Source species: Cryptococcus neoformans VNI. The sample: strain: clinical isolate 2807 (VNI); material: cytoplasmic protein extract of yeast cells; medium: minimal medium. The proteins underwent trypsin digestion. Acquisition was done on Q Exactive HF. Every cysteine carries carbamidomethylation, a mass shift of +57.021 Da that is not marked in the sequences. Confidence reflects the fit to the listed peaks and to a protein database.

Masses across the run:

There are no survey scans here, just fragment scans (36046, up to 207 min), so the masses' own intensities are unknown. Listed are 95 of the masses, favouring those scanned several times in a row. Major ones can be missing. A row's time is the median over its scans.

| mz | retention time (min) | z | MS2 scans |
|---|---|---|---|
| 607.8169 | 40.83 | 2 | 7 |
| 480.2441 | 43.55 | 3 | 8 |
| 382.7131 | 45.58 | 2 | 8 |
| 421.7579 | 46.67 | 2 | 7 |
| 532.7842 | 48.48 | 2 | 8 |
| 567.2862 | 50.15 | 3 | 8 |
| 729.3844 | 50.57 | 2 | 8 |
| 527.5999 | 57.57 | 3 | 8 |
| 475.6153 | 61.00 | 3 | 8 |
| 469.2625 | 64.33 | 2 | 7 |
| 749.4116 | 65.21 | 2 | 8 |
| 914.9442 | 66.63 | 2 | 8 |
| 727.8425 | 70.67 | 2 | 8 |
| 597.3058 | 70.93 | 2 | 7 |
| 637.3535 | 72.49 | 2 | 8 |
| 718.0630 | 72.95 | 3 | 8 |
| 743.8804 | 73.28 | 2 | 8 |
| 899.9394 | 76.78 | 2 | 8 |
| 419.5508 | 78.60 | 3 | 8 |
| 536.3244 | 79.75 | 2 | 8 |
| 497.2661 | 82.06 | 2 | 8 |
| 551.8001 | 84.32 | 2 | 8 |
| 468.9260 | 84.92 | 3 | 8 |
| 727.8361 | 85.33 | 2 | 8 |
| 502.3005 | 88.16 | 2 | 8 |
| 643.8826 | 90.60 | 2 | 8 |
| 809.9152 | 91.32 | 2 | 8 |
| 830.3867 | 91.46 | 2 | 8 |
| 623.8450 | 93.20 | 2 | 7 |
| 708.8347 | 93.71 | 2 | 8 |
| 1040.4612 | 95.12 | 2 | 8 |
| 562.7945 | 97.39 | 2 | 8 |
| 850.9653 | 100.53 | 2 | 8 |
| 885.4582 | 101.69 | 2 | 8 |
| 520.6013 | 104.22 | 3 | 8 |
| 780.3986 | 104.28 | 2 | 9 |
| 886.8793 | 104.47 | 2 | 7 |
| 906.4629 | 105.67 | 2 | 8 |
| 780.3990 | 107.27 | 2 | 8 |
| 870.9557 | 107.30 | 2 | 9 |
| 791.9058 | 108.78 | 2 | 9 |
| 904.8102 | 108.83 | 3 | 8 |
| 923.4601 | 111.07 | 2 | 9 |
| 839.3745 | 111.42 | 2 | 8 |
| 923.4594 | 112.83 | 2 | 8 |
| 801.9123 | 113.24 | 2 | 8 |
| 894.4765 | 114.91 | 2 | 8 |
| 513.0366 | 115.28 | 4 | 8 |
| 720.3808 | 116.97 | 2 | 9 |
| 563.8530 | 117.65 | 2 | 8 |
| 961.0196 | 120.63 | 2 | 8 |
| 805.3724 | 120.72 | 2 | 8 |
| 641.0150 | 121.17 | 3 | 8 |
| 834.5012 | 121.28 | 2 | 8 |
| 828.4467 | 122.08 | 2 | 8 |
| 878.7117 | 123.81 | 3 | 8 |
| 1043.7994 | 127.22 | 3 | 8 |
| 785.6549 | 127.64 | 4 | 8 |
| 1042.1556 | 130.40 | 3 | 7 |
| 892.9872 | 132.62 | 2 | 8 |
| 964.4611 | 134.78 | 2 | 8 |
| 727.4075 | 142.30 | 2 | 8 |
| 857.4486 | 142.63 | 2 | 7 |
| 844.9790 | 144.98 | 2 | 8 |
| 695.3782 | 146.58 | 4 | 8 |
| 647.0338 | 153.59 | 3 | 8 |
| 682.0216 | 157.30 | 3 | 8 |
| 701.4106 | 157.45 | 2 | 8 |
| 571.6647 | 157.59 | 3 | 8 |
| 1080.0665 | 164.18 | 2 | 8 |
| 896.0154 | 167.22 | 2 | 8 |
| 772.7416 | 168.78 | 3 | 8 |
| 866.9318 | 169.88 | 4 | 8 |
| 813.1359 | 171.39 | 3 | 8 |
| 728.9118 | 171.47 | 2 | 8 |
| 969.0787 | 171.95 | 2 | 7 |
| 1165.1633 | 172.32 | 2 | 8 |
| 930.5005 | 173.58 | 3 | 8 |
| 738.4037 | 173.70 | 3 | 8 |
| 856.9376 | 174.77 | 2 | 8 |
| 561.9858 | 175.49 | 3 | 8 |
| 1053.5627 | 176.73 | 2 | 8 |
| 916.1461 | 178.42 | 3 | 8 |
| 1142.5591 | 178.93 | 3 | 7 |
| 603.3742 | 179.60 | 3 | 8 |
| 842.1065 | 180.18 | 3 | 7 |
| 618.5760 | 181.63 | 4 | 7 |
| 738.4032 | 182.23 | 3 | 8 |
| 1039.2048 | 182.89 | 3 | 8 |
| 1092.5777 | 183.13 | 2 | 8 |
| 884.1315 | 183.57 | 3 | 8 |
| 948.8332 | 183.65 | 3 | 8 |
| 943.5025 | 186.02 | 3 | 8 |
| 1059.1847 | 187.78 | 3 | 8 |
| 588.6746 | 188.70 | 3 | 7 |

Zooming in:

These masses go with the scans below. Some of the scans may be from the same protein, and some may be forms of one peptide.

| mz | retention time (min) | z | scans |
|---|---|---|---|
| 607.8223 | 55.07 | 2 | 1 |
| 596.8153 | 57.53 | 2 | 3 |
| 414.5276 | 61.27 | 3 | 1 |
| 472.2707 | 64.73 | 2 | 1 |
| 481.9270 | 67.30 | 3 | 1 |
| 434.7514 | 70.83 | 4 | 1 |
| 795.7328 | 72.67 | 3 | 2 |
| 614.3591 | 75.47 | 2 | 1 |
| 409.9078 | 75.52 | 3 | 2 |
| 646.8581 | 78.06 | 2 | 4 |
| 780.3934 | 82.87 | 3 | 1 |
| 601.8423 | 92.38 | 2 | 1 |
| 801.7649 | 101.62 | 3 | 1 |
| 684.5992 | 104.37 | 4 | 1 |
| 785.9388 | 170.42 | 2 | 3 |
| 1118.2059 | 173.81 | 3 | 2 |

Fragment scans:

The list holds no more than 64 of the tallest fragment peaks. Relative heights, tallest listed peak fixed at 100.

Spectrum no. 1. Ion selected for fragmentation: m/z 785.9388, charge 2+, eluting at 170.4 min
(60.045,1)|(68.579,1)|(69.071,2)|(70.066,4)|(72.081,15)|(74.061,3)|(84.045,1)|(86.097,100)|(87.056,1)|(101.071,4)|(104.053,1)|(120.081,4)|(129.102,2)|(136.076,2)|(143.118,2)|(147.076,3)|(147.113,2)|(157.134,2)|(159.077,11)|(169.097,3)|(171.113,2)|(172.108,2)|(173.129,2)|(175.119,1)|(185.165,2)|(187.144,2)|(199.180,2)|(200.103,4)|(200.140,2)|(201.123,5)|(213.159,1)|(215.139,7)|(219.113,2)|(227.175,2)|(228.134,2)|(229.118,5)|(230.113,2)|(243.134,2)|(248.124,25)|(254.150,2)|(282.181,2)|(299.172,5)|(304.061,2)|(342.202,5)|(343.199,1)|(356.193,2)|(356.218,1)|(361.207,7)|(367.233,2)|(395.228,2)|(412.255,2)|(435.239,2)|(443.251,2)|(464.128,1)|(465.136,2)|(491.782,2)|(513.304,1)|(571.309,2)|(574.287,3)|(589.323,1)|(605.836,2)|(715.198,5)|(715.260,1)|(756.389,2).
Leading candidate: unassigned

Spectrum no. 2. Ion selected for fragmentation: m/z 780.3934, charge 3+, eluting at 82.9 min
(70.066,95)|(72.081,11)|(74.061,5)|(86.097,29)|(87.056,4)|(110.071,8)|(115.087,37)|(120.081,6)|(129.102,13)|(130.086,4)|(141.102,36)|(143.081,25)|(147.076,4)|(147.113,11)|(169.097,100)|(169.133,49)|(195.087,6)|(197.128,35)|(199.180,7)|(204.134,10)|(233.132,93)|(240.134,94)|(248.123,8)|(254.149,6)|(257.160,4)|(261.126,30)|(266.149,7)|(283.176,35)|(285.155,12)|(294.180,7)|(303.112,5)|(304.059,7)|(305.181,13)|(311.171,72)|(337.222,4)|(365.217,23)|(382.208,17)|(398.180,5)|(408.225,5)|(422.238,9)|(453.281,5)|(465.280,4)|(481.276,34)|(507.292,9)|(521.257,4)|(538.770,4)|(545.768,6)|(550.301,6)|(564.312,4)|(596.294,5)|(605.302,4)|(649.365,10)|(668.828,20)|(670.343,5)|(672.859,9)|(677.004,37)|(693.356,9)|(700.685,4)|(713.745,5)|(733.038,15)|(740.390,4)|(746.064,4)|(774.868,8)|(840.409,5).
Leading candidate: AAPAPVGGAVPDPYHVATFSETGK, probability 99%
Marked peaks:
mz,ion
147.113,y1
74.061,y1^2+
204.134,y2
305.181,y3
521.257,y5
840.409,y8
538.770,y10^2+
668.828,y12^2+
774.868,y14^2+
700.685,y21^3+
733.038,y22^3+
143.081,b2
240.134,b3
311.171,b4
408.225,b5
507.292,b6
564.312,b7
129.102,y1-H2O
130.086,y1-NH3
115.087,a2
283.176,a4
254.149,internal PVG
266.149,internal PAP
285.155,internal VGGA
365.217,internal PAPV
382.208,internal PVGGA
398.180,internal PYH
422.238,internal PAPVG
481.276,internal PVGGAV
70.066,imm. P
72.081,imm. V
110.071,imm. H
120.081,imm. F

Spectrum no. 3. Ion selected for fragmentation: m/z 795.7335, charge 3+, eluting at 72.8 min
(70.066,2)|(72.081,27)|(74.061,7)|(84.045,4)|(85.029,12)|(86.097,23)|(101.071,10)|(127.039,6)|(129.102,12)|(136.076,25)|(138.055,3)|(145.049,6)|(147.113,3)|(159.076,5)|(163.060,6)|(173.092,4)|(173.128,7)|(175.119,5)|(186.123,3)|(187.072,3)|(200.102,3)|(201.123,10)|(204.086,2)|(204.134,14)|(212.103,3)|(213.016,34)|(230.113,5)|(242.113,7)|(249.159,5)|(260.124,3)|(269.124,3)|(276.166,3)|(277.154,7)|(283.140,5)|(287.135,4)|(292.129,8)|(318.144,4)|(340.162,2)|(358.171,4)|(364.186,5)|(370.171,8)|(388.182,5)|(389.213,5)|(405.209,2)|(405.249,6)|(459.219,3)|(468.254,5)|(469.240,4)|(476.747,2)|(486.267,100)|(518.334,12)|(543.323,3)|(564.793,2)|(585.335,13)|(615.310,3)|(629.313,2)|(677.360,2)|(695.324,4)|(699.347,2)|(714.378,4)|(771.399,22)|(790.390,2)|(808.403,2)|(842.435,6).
Leading candidate: ATYPHTSWIVTGTQAGEVPGQGK, probability 99%
Marked peaks:
mz,ion
147.113,y1
74.061,y1^2+
204.134,y2
389.213,y4
486.267,y5
585.335,y6
714.378,y7
771.399,y8
842.435,y9
615.310,y13^2+
173.092,b2
629.313,b11^2+
129.102,y1-H2O
186.123,y2-H2O
469.240,y5-NH3
476.747,y10-H2O^2+
318.144,b3-H2O
699.347,b13-H2O^2+
159.076,internal TG
173.128,internal VT-CO
187.072,internal GE
200.102,internal QA
201.123,internal VT
212.103,internal TQ-H2O
230.113,internal TQ
242.113,internal TGT-H2O
260.124,internal TGT
269.124,internal GTQ-H2O
283.140,internal PGQ
287.135,internal GTQ
340.162,internal PGQG
358.171,internal GTQA
388.182,internal TGTQ
70.066,imm. P
72.081,imm. V
84.045,imm. E-H2O
86.097,imm. L/I
101.071,imm. Q
136.076,imm. Y

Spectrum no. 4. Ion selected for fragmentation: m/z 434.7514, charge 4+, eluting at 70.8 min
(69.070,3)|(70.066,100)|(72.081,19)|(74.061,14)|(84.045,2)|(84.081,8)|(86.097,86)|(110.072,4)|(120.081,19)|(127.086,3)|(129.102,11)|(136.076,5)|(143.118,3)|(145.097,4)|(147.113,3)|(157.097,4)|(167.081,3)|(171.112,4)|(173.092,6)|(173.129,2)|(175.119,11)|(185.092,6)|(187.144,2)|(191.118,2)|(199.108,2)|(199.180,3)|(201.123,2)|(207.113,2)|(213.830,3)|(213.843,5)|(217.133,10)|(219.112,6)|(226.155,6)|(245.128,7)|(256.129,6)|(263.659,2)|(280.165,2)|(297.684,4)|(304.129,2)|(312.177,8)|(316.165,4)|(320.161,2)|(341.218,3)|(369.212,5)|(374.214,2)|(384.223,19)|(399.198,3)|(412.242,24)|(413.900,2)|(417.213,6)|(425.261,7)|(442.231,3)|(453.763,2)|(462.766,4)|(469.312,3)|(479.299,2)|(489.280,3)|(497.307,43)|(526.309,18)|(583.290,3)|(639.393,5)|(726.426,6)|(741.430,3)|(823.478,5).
Leading candidate: KPSAIPFATPSITIHR, probability 99%
Marked peaks:
mz,ion
175.119,y1
312.177,y2
425.261,y3
526.309,y4
263.659,y4^2+
639.393,y5
726.426,y6
823.478,y7
412.242,y7^2+
462.766,y8^2+
413.900,y11^3+
226.155,b2
157.097,b3^2+
384.223,b4
497.307,b5
297.684,b6^2+
741.430,b7
453.763,y8-H2O^2+
489.280,y9-H2O^2+
479.299,b5-H2O
469.312,a5
145.097,internal AT-CO
167.081,internal PS-H2O
171.112,internal TP-CO
173.092,internal AT
173.129,internal SI-CO
185.092,internal PS
191.118,internal FA-CO
199.108,internal TP
201.123,internal SI
217.133,internal PF-CO
219.112,internal FA
245.128,internal PF
256.129,internal PSA
316.165,internal PFA
320.161,internal FAT
369.212,internal PSAI
417.213,internal PFAT
70.066,imm. P
74.061,imm. T
84.081,imm. K-NH3
86.097,imm. L/I
110.072,imm. H
120.081,imm. F

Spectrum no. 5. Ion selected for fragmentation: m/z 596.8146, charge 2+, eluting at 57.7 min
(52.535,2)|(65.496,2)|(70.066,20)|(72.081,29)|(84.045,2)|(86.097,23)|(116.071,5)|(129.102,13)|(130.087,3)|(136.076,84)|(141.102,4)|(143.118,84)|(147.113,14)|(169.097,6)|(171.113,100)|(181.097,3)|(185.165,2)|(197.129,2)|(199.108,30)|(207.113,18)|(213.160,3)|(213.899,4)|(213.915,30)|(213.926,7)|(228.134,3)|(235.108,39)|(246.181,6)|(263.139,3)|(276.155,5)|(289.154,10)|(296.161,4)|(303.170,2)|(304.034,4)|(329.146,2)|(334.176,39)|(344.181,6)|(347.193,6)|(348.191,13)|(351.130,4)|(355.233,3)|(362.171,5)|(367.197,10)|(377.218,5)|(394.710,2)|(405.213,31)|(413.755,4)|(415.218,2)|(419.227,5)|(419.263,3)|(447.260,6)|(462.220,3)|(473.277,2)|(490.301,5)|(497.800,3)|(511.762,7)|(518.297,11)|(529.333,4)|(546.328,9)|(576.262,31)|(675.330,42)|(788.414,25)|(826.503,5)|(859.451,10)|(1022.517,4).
Leading candidate: AVYALVNDAEK, probability 99%
Marked peaks:
mz,ion
147.113,y1
276.155,y2
347.193,y3
462.220,y4
576.262,y5
675.330,y6
788.414,y7
394.710,y7^2+
859.451,y8
1022.517,y9
511.762,y9^2+
171.113,b2
334.176,b3
405.213,b4
518.297,b5
129.102,y1-H2O
130.087,y1-NH3
143.118,a2
377.218,a4
490.301,a5
185.165,internal LV-CO
207.113,internal YA-CO
213.160,internal LV
235.108,internal YA
263.139,internal VY
329.146,internal VND
348.191,internal YAL
447.260,internal VYAL
72.081,imm. V
84.045,imm. E-H2O
86.097,imm. L/I
136.076,imm. Y

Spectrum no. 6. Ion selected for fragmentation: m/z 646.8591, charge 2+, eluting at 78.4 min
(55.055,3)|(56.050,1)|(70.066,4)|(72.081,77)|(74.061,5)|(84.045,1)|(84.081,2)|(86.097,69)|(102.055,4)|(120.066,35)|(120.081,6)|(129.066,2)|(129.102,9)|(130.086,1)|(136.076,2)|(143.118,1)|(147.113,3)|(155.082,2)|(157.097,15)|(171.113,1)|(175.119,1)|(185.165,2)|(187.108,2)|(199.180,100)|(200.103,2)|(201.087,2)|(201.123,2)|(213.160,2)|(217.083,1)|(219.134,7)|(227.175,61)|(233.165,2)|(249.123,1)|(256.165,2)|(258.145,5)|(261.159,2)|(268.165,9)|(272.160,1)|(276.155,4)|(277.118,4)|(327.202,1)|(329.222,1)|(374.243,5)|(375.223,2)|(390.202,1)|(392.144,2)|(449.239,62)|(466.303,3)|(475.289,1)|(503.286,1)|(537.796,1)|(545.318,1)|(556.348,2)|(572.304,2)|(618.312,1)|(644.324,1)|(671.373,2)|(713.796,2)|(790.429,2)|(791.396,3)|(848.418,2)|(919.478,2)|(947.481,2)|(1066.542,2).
Leading candidate: no reliable match

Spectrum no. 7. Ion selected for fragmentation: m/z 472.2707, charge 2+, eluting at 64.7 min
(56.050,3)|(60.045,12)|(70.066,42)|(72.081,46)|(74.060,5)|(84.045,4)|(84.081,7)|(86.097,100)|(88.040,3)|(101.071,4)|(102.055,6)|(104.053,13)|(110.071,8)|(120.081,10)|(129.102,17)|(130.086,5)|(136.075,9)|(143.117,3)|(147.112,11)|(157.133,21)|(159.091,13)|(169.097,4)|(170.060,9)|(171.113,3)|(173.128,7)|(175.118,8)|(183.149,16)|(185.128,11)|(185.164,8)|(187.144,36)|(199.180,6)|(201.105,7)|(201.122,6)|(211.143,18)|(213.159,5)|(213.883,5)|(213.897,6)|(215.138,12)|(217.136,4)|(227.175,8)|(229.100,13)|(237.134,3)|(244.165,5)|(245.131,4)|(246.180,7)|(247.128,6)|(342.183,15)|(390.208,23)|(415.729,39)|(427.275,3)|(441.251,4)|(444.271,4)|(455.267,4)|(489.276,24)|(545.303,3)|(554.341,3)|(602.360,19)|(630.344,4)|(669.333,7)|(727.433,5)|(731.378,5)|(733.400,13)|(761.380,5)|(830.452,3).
Leading candidate: LPMLVGASR, probability 90%
Marked peaks:
mz,ion
175.118,y1
390.208,y4
489.276,y5
602.360,y6
733.400,y7
830.452,y8
415.729,y8^2+
211.143,b2
342.183,b3
455.267,b4
183.149,a2
427.275,a4
185.164,internal LV-CO
201.105,internal PM-CO
213.159,internal LV
217.136,internal ML-CO
229.100,internal PM
245.131,internal ML
441.251,internal PMLV
60.045,imm. S
70.066,imm. P
72.081,imm. V
86.097,imm. L/I
104.053,imm. M

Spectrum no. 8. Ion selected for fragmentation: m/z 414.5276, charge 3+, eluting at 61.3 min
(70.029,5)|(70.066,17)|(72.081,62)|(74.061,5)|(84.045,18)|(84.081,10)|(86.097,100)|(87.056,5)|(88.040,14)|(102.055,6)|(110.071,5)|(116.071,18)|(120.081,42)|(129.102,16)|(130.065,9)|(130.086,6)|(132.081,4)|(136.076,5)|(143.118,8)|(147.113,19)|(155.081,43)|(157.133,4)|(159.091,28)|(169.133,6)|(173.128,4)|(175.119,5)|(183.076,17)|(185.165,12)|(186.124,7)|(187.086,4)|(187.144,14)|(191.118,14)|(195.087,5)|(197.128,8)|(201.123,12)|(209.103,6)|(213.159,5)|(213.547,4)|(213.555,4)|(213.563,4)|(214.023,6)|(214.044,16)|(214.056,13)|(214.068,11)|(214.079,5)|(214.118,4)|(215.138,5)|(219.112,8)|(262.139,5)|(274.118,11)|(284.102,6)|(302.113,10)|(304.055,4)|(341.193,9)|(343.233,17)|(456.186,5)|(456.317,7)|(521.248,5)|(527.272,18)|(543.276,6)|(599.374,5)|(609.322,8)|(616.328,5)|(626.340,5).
Leading candidate: EADWNVWGHK, probability 99%
Marked peaks:
mz,ion
147.113,y1
74.061,y1^2+
341.193,y3
527.272,y4
626.340,y5
521.248,y8^2+
129.102,y1-H2O
130.086,y1-NH3
183.076,b2-H2O
102.055,a1
72.081,imm. V
84.045,imm. E-H2O
84.081,imm. K-NH3
87.056,imm. N
88.040,imm. D
110.071,imm. H
159.091,imm. W

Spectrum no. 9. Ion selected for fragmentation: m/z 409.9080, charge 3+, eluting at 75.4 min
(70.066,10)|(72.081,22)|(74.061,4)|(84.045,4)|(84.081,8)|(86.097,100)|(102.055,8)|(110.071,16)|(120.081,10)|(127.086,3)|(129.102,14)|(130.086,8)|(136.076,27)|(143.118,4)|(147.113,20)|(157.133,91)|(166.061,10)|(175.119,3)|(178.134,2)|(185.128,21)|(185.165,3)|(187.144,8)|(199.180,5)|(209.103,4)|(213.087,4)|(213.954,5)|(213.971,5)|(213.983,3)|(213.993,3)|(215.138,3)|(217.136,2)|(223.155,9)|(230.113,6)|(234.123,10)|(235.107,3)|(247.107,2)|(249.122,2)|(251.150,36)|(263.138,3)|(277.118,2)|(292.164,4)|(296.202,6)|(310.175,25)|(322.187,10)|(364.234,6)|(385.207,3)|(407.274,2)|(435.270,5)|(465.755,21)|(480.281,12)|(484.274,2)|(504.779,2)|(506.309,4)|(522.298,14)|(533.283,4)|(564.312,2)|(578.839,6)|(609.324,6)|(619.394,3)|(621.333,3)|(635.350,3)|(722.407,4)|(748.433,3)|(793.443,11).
Leading candidate: ALLHALEAVYK, probability 99%
Marked peaks:
mz,ion
147.113,y1
74.061,y1^2+
310.175,y2
480.281,y4
609.324,y5
722.407,y6
793.443,y7
465.755,y8^2+
522.298,y9^2+
578.839,y10^2+
185.128,b2
435.270,b4
506.309,b5
619.394,b6
748.433,b7
129.102,y1-H2O
130.086,y1-NH3
292.164,y2-H2O
157.133,a2
407.274,a4
209.103,internal HA
223.155,internal LH-CO
251.150,internal LH
263.138,internal VY
322.187,internal LHA
364.234,internal LLH
385.207,internal ALEA
72.081,imm. V
84.045,imm. E-H2O
84.081,imm. K-NH3
86.097,imm. L/I
102.055,imm. E
110.071,imm. H
136.076,imm. Y

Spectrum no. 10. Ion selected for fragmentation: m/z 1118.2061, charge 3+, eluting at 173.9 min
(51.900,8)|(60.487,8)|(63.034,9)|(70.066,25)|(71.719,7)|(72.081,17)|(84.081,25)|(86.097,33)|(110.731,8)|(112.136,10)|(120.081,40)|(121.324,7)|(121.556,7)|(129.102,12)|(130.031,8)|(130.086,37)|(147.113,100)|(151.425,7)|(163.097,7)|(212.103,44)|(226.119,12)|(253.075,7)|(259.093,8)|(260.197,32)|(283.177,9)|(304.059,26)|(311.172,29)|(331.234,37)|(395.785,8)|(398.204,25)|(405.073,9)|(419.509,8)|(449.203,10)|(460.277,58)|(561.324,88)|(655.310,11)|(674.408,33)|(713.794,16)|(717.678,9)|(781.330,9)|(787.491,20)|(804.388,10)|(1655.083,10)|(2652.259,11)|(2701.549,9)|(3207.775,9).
Leading candidate: unassigned

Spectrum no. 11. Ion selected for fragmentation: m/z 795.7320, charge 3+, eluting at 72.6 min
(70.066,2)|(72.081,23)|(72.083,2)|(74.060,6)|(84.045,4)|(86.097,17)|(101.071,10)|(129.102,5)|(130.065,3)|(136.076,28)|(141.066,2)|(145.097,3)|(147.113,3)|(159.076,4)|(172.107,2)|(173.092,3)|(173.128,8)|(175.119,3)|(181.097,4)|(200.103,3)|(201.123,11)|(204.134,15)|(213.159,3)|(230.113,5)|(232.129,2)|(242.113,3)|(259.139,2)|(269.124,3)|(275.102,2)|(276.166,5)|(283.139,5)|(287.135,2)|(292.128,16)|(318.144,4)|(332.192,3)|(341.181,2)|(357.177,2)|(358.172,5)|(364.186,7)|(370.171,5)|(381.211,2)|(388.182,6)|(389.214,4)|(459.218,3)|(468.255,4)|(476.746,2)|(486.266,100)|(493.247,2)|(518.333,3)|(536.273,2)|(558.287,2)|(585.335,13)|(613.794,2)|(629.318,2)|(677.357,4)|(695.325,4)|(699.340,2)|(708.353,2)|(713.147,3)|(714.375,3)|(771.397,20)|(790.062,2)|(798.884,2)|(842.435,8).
The same precursor as scan 3 and at about the same time. Shared peaks include that scan's y1^2+, y2, y4, y5, y6, y7, y8 and y9.
Leading candidate: ATYPHTSWIVTGTQAGEVPGQGK, probability 99%
Marked peaks:
mz,ion
147.113,y1
74.060,y1^2+
204.134,y2
332.192,y3
389.214,y4
486.266,y5
585.335,y6
714.375,y7
771.397,y8
842.435,y9
536.273,y11^2+
173.092,b2
629.318,b11^2+
708.353,b13^2+
129.102,y1-H2O
476.746,y10-H2O^2+
318.144,b3-H2O
699.340,b13-H2O^2+
145.097,a2
790.062,parent-NH3^3+
141.066,internal TG-H2O
159.076,internal TG
172.107,internal QA-CO
173.128,internal VT-CO
200.103,internal QA
201.123,internal VT
213.159,internal IV
230.113,internal TQ
269.124,internal GTQ-H2O
283.139,internal PGQ
287.135,internal GTQ
357.177,internal AGEV
358.172,internal GTQA
388.182,internal TGTQ
70.066,imm. P
72.081,imm. V
84.045,imm. E-H2O
86.097,imm. L/I
101.071,imm. Q
136.076,imm. Y

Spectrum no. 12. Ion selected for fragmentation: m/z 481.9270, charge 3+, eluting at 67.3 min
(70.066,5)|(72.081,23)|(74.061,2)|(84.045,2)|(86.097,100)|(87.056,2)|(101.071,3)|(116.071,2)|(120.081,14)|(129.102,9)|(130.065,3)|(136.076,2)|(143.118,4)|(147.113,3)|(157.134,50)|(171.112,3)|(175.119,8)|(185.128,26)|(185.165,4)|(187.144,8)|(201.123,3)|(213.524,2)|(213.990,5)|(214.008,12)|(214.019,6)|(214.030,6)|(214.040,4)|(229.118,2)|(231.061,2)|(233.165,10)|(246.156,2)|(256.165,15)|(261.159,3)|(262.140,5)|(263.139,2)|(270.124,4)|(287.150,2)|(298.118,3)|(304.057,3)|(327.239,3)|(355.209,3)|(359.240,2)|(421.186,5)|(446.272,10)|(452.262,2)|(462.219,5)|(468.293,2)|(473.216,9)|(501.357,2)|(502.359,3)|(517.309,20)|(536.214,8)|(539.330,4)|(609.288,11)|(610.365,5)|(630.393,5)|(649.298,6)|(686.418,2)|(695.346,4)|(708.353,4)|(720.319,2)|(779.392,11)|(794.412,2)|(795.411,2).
Leading candidate: unidentified

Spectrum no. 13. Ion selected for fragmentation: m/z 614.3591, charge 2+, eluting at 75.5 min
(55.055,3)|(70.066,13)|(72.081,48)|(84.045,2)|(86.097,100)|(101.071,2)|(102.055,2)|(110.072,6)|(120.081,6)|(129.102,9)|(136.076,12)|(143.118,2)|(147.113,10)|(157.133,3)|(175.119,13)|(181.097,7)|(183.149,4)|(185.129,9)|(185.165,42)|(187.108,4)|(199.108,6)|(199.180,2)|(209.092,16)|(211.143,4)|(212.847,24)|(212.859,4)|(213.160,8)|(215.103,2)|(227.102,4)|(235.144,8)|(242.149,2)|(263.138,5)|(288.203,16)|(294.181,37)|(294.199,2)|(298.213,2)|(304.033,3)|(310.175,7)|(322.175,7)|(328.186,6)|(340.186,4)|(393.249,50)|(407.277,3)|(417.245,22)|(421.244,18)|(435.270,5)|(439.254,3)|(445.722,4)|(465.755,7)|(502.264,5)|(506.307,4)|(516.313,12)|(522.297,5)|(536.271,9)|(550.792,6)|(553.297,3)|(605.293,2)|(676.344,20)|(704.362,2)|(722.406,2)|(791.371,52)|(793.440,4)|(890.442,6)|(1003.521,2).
Same neutral mass as scan 9, in a different charge state and at about the same time. Recurring here: scan 9's b4, b5, y1, y2, y6, y7, y8^2+ and y9^2+.
Leading candidate: ALLHALEAVYK, probability 99%
Marked peaks:
mz,ion
147.113,y1
310.175,y2
722.406,y6
793.440,y7
465.755,y8^2+
522.297,y9^2+
185.129,b2
298.213,b3
435.270,b4
506.307,b5
129.102,y1-H2O
157.133,a2
407.277,a4
72.081,imm. V
84.045,imm. E-H2O
86.097,imm. L/I
102.055,imm. E
110.072,imm. H
136.076,imm. Y
Likely interfering peptide: EPLVDCVELR, charge 2, m/z 615.31; its peaks: y1 175.119, b2 227.102, y2 288.203, b3 340.186, y3 417.245, b4 439.254, y4 516.313, y5 676.344, y6 791.371, y7 890.442, y8 1003.521

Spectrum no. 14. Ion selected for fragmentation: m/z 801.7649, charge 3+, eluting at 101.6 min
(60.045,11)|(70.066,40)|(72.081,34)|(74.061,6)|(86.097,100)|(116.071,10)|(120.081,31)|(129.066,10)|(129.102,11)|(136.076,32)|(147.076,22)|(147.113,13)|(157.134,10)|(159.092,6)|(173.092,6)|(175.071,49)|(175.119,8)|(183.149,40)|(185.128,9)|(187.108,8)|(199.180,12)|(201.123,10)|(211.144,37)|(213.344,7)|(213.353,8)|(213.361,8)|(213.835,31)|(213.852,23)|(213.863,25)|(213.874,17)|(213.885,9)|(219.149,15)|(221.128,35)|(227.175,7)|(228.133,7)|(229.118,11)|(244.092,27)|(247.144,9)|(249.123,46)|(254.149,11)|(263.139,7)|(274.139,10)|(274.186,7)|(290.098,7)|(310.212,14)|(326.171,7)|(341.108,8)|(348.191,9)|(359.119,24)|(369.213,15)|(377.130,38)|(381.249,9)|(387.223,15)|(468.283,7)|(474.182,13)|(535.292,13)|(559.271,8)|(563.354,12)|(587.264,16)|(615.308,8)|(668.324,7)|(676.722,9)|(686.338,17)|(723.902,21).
Leading candidate: SSSDPIVASIPISIDTYRPSVAK, probability 90%
Marked peaks:
mz,ion
147.113,y1
74.061,y1^2+
723.902,y13^2+
175.071,b2
377.130,b4
474.182,b5
587.264,b6
686.338,b7
129.102,y1-H2O
201.123,y2-NH3
387.223,y4-NH3
244.092,b3-H2O
359.119,b4-H2O
668.324,b7-H2O
60.045,a1
147.076,a2
559.271,a6
183.149,internal PI-CO
187.108,internal SV
211.144,internal PI
229.118,internal ID
290.098,internal SSD
310.212,internal PIV
326.171,internal DPI
369.213,internal ASIP
381.249,internal PIVA
468.283,internal PIVAS
70.066,imm. P
72.081,imm. V
86.097,imm. L/I
136.076,imm. Y

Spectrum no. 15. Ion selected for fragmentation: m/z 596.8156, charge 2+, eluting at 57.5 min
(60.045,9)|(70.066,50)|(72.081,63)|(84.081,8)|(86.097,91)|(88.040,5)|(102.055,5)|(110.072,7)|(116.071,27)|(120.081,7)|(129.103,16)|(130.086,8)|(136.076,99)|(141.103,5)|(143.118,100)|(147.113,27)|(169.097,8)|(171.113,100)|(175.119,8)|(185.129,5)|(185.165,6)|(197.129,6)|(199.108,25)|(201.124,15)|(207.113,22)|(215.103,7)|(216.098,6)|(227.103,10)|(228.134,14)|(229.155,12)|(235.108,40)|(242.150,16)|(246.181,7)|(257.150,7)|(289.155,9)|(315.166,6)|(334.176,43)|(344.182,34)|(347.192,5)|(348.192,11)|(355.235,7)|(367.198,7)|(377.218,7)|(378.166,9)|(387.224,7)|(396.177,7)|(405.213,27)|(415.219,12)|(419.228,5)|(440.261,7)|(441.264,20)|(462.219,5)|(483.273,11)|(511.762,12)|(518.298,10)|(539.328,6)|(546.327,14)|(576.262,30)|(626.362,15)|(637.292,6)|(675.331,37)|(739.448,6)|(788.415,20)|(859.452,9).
The same precursor as scan 5 and at about the same time. The peaks in common include scan 5's y1, y3, y4, y5, y6, y7, y8 and y9^2+.
Leading candidate: AVYALVNDAEK, probability 99%
Marked peaks:
mz,ion
147.113,y1
347.192,y3
462.219,y4
576.262,y5
675.331,y6
788.415,y7
859.452,y8
511.762,y9^2+
171.113,b2
334.176,b3
405.213,b4
518.298,b5
129.103,y1-H2O
130.086,y1-NH3
143.118,a2
377.218,a4
185.129,internal AL
207.113,internal YA-CO
235.108,internal YA
348.192,internal YAL
72.081,imm. V
84.081,imm. K-NH3
86.097,imm. L/I
88.040,imm. D
102.055,imm. E
136.076,imm. Y

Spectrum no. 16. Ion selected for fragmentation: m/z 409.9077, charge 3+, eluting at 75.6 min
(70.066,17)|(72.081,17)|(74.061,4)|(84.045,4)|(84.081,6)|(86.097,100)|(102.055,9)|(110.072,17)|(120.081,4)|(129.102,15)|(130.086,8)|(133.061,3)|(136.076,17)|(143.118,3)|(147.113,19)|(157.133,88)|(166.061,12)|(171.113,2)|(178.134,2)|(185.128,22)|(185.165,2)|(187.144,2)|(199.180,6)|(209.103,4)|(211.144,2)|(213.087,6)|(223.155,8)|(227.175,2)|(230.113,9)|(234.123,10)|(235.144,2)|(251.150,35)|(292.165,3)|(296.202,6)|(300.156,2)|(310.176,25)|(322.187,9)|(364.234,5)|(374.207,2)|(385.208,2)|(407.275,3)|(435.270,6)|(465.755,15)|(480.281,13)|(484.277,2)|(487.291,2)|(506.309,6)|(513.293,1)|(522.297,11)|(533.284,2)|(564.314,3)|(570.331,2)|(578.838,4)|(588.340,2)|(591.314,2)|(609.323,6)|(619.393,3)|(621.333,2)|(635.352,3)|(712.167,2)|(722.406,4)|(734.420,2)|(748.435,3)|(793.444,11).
The same precursor as scan 9 and at about the same time. Shared peaks include scan 9's y2, y4, y5, y6, y7, y8^2+, y9^2+ and y10^2+.
Leading candidate: ALLHALEAVYK, probability 99%
Marked peaks:
mz,ion
147.113,y1
74.061,y1^2+
310.176,y2
480.281,y4
609.323,y5
722.406,y6
793.444,y7
465.755,y8^2+
522.297,y9^2+
578.838,y10^2+
185.128,b2
435.270,b4
506.309,b5
619.393,b6
748.435,b7
129.102,y1-H2O
130.086,y1-NH3
292.165,y2-H2O
591.314,y5-H2O
513.293,y9-H2O^2+
570.331,y10-NH3^2+
157.133,a2
407.275,a4
143.118,internal AV-CO
171.113,internal AV
199.180,internal LL-CO
209.103,internal HA
223.155,internal LH-CO
227.175,internal LL
251.150,internal LH
300.156,internal EAV
322.187,internal LHA
364.234,internal LLH
385.208,internal ALEA
72.081,imm. V
84.045,imm. E-H2O
84.081,imm. K-NH3
86.097,imm. L/I
102.055,imm. E
110.072,imm. H
136.076,imm. Y

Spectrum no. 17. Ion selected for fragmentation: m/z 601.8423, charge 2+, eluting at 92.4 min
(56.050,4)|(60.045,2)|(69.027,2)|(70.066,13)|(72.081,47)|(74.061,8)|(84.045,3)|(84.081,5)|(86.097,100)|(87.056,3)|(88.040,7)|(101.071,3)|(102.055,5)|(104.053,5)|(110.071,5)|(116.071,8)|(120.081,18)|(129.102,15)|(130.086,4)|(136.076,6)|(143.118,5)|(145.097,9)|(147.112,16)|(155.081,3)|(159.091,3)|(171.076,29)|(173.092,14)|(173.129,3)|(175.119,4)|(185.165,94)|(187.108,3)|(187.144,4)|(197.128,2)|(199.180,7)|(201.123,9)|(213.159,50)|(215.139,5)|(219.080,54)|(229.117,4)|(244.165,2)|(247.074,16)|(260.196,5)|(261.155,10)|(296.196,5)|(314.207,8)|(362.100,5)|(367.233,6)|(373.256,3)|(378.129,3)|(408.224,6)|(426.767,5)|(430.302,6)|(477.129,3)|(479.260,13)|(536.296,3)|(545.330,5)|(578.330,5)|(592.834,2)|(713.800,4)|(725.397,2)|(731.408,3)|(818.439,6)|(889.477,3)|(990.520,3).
Leading candidate: LVTASWDGLIK, probability 99%
Marked peaks:
mz,ion
147.112,y1
260.196,y2
430.302,y4
545.330,y5
731.408,y6
818.439,y7
889.477,y8
990.520,y9
213.159,b2
314.207,b3
129.102,y1-H2O
130.086,y1-NH3
536.296,y10-H2O^2+
296.196,b3-H2O
367.233,b4-H2O
185.165,a2
592.834,parent-H2O^2+
145.097,internal TA-CO
155.081,internal TA-H2O
173.092,internal TA
173.129,internal VT-CO
201.123,internal VT
60.045,imm. S
72.081,imm. V
74.061,imm. T
84.081,imm. K-NH3
86.097,imm. L/I
88.040,imm. D
159.091,imm. W

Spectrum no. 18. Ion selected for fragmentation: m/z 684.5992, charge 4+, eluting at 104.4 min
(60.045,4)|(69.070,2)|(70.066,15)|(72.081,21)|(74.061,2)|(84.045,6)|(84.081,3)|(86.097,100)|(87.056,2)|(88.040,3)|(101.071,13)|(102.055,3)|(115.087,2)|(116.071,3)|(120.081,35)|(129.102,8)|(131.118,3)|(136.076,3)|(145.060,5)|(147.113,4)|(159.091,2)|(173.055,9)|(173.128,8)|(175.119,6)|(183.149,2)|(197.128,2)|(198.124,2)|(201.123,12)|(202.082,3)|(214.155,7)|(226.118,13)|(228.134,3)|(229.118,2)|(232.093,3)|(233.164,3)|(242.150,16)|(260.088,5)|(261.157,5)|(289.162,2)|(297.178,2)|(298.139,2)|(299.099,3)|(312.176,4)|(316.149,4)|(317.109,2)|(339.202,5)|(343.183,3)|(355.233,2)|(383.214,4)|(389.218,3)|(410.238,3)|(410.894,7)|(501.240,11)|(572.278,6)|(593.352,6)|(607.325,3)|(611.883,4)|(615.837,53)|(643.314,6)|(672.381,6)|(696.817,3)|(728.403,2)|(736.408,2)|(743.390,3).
Leading candidate: DGSGSIDKDEFLQIPQIANNPLAHR, probability 90%
Marked peaks:
mz,ion
175.119,y1
312.176,y2
383.214,y3
593.352,y5
297.178,y5^2+
615.837,y11^2+
410.894,y11^3+
672.381,y12^2+
736.408,y13^2+
173.055,b2
260.088,b3
317.109,b4
696.817,b13^2+
607.325,y11-NH3^2+
299.099,b4-H2O
88.040,a1
145.060,a2
232.093,a3
173.128,internal SI-CO
198.124,internal PQ-CO
201.123,internal SI
202.082,internal GSG
214.155,internal LQ-CO
226.118,internal PQ
229.118,internal ID
233.164,internal FL-CO
242.150,internal LQ
261.157,internal FL
298.139,internal SID-H2O
316.149,internal SID
339.202,internal QIP
355.233,internal LQI
389.218,internal FLQ
410.238,internal PQIA
60.045,imm. S
70.066,imm. P
84.045,imm. E-H2O
84.081,imm. K-NH3
86.097,imm. L/I
87.056,imm. N
101.071,imm. Q
102.055,imm. E
120.081,imm. F

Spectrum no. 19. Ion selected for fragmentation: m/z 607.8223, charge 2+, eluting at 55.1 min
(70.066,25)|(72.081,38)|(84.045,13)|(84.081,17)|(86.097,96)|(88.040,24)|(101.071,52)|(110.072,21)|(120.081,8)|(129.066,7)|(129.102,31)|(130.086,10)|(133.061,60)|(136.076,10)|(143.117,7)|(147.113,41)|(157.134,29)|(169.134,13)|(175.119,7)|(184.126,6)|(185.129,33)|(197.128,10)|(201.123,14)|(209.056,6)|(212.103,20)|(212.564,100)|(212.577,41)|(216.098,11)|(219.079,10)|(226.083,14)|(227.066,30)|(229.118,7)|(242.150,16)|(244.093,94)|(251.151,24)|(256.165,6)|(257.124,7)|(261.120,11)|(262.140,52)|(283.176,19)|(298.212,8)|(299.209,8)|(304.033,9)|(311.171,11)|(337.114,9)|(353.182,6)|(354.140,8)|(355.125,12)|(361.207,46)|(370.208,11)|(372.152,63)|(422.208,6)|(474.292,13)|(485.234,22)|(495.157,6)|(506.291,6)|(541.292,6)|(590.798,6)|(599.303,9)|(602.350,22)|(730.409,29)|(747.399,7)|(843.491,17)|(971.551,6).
Leading candidate: DQQLQQIVDK, probability 99%
Marked peaks:
mz,ion
147.113,y1
262.140,y2
361.207,y3
474.292,y4
602.350,y5
730.409,y6
843.491,y7
971.551,y8
244.093,b2
372.152,b3
485.234,b4
129.102,y1-H2O
130.086,y1-NH3
226.083,b2-H2O
227.066,b2-NH3
354.140,b3-H2O
355.125,b3-NH3
88.040,a1
216.098,a2
599.303,parent-NH3^2+
242.150,internal QL
257.124,internal QQ
370.208,internal QQL
72.081,imm. V
84.045,imm. Q-NH3
84.081,imm. K-NH3
86.097,imm. L/I
101.071,imm. Q

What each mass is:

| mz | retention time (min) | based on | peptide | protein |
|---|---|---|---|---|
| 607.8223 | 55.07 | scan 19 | DQQLQQIVDK | Calcineurin subunit B (J9VL81) |
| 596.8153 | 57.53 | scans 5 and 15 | AVYALVNDAEK | Dihydropteroate synthase (J9VKG7) |
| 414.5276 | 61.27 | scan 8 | EADWNVWGHK | Dihydropteroate synthase (J9VKG7) |
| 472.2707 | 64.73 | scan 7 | LPMLVGASR | Dihydropteroate synthase (J9VKG7) |
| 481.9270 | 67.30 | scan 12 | unknown | - |
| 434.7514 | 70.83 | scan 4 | KPSAIPFATPSITIHR | Dihydropteroate synthase (J9VKG7) |
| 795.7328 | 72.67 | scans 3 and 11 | ATYPHTSWIVTGTQAGEVPGQGK | Glutamate-rich WD repeat-containing protein 1 (J9VYR9) |
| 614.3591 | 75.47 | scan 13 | ALLHALEAVYK | Dihydropteroate synthase (J9VKG7) |
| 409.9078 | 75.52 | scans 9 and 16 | ALLHALEAVYK | Dihydropteroate synthase (J9VKG7) |
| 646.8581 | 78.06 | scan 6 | unknown | - |
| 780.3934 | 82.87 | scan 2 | AAPAPVGGAVPDPYHVATFSETGK | Glutamate-rich WD repeat-containing protein 1 (J9VYR9) |
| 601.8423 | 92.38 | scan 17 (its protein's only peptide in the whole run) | LVTASWDGLIK | Pre-mRNA-processing factor 17 (J9VXY5) (rests on one peptide) |
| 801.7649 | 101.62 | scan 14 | SSSDPIVASIPISIDTYRPSVAK | Dihydropteroate synthase (J9VKG7) |
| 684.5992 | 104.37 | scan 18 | DGSGSIDKDEFLQIPQIANNPLAHR | Calcineurin subunit B (J9VL81) |
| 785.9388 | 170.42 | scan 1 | unknown | - |
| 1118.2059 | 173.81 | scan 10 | unknown | - |

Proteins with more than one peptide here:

- Scans 2, 3 and 11: 2 peptides of Glutamate-rich WD repeat-containing protein 1 (CNAG_01600, J9VYR9). These scans cover residues 126-148 and 204-227 of its 489 residues.
- Scans 4, 5, 7, 8, 9, 13, 14, 15 and 16: 6 peptides of Dihydropteroate synthase (CNAG_02786, J9VKG7). These scans cover residues 69-79, 113-123, 169-178, 227-242, 529-551 and 669-677 of its 735 residues.
- Scans 18 and 19: 2 peptides of Calcineurin subunit B (CNAG_00888, J9VL81). These scans cover residues 36-60 and 129-138 of its 175 residues.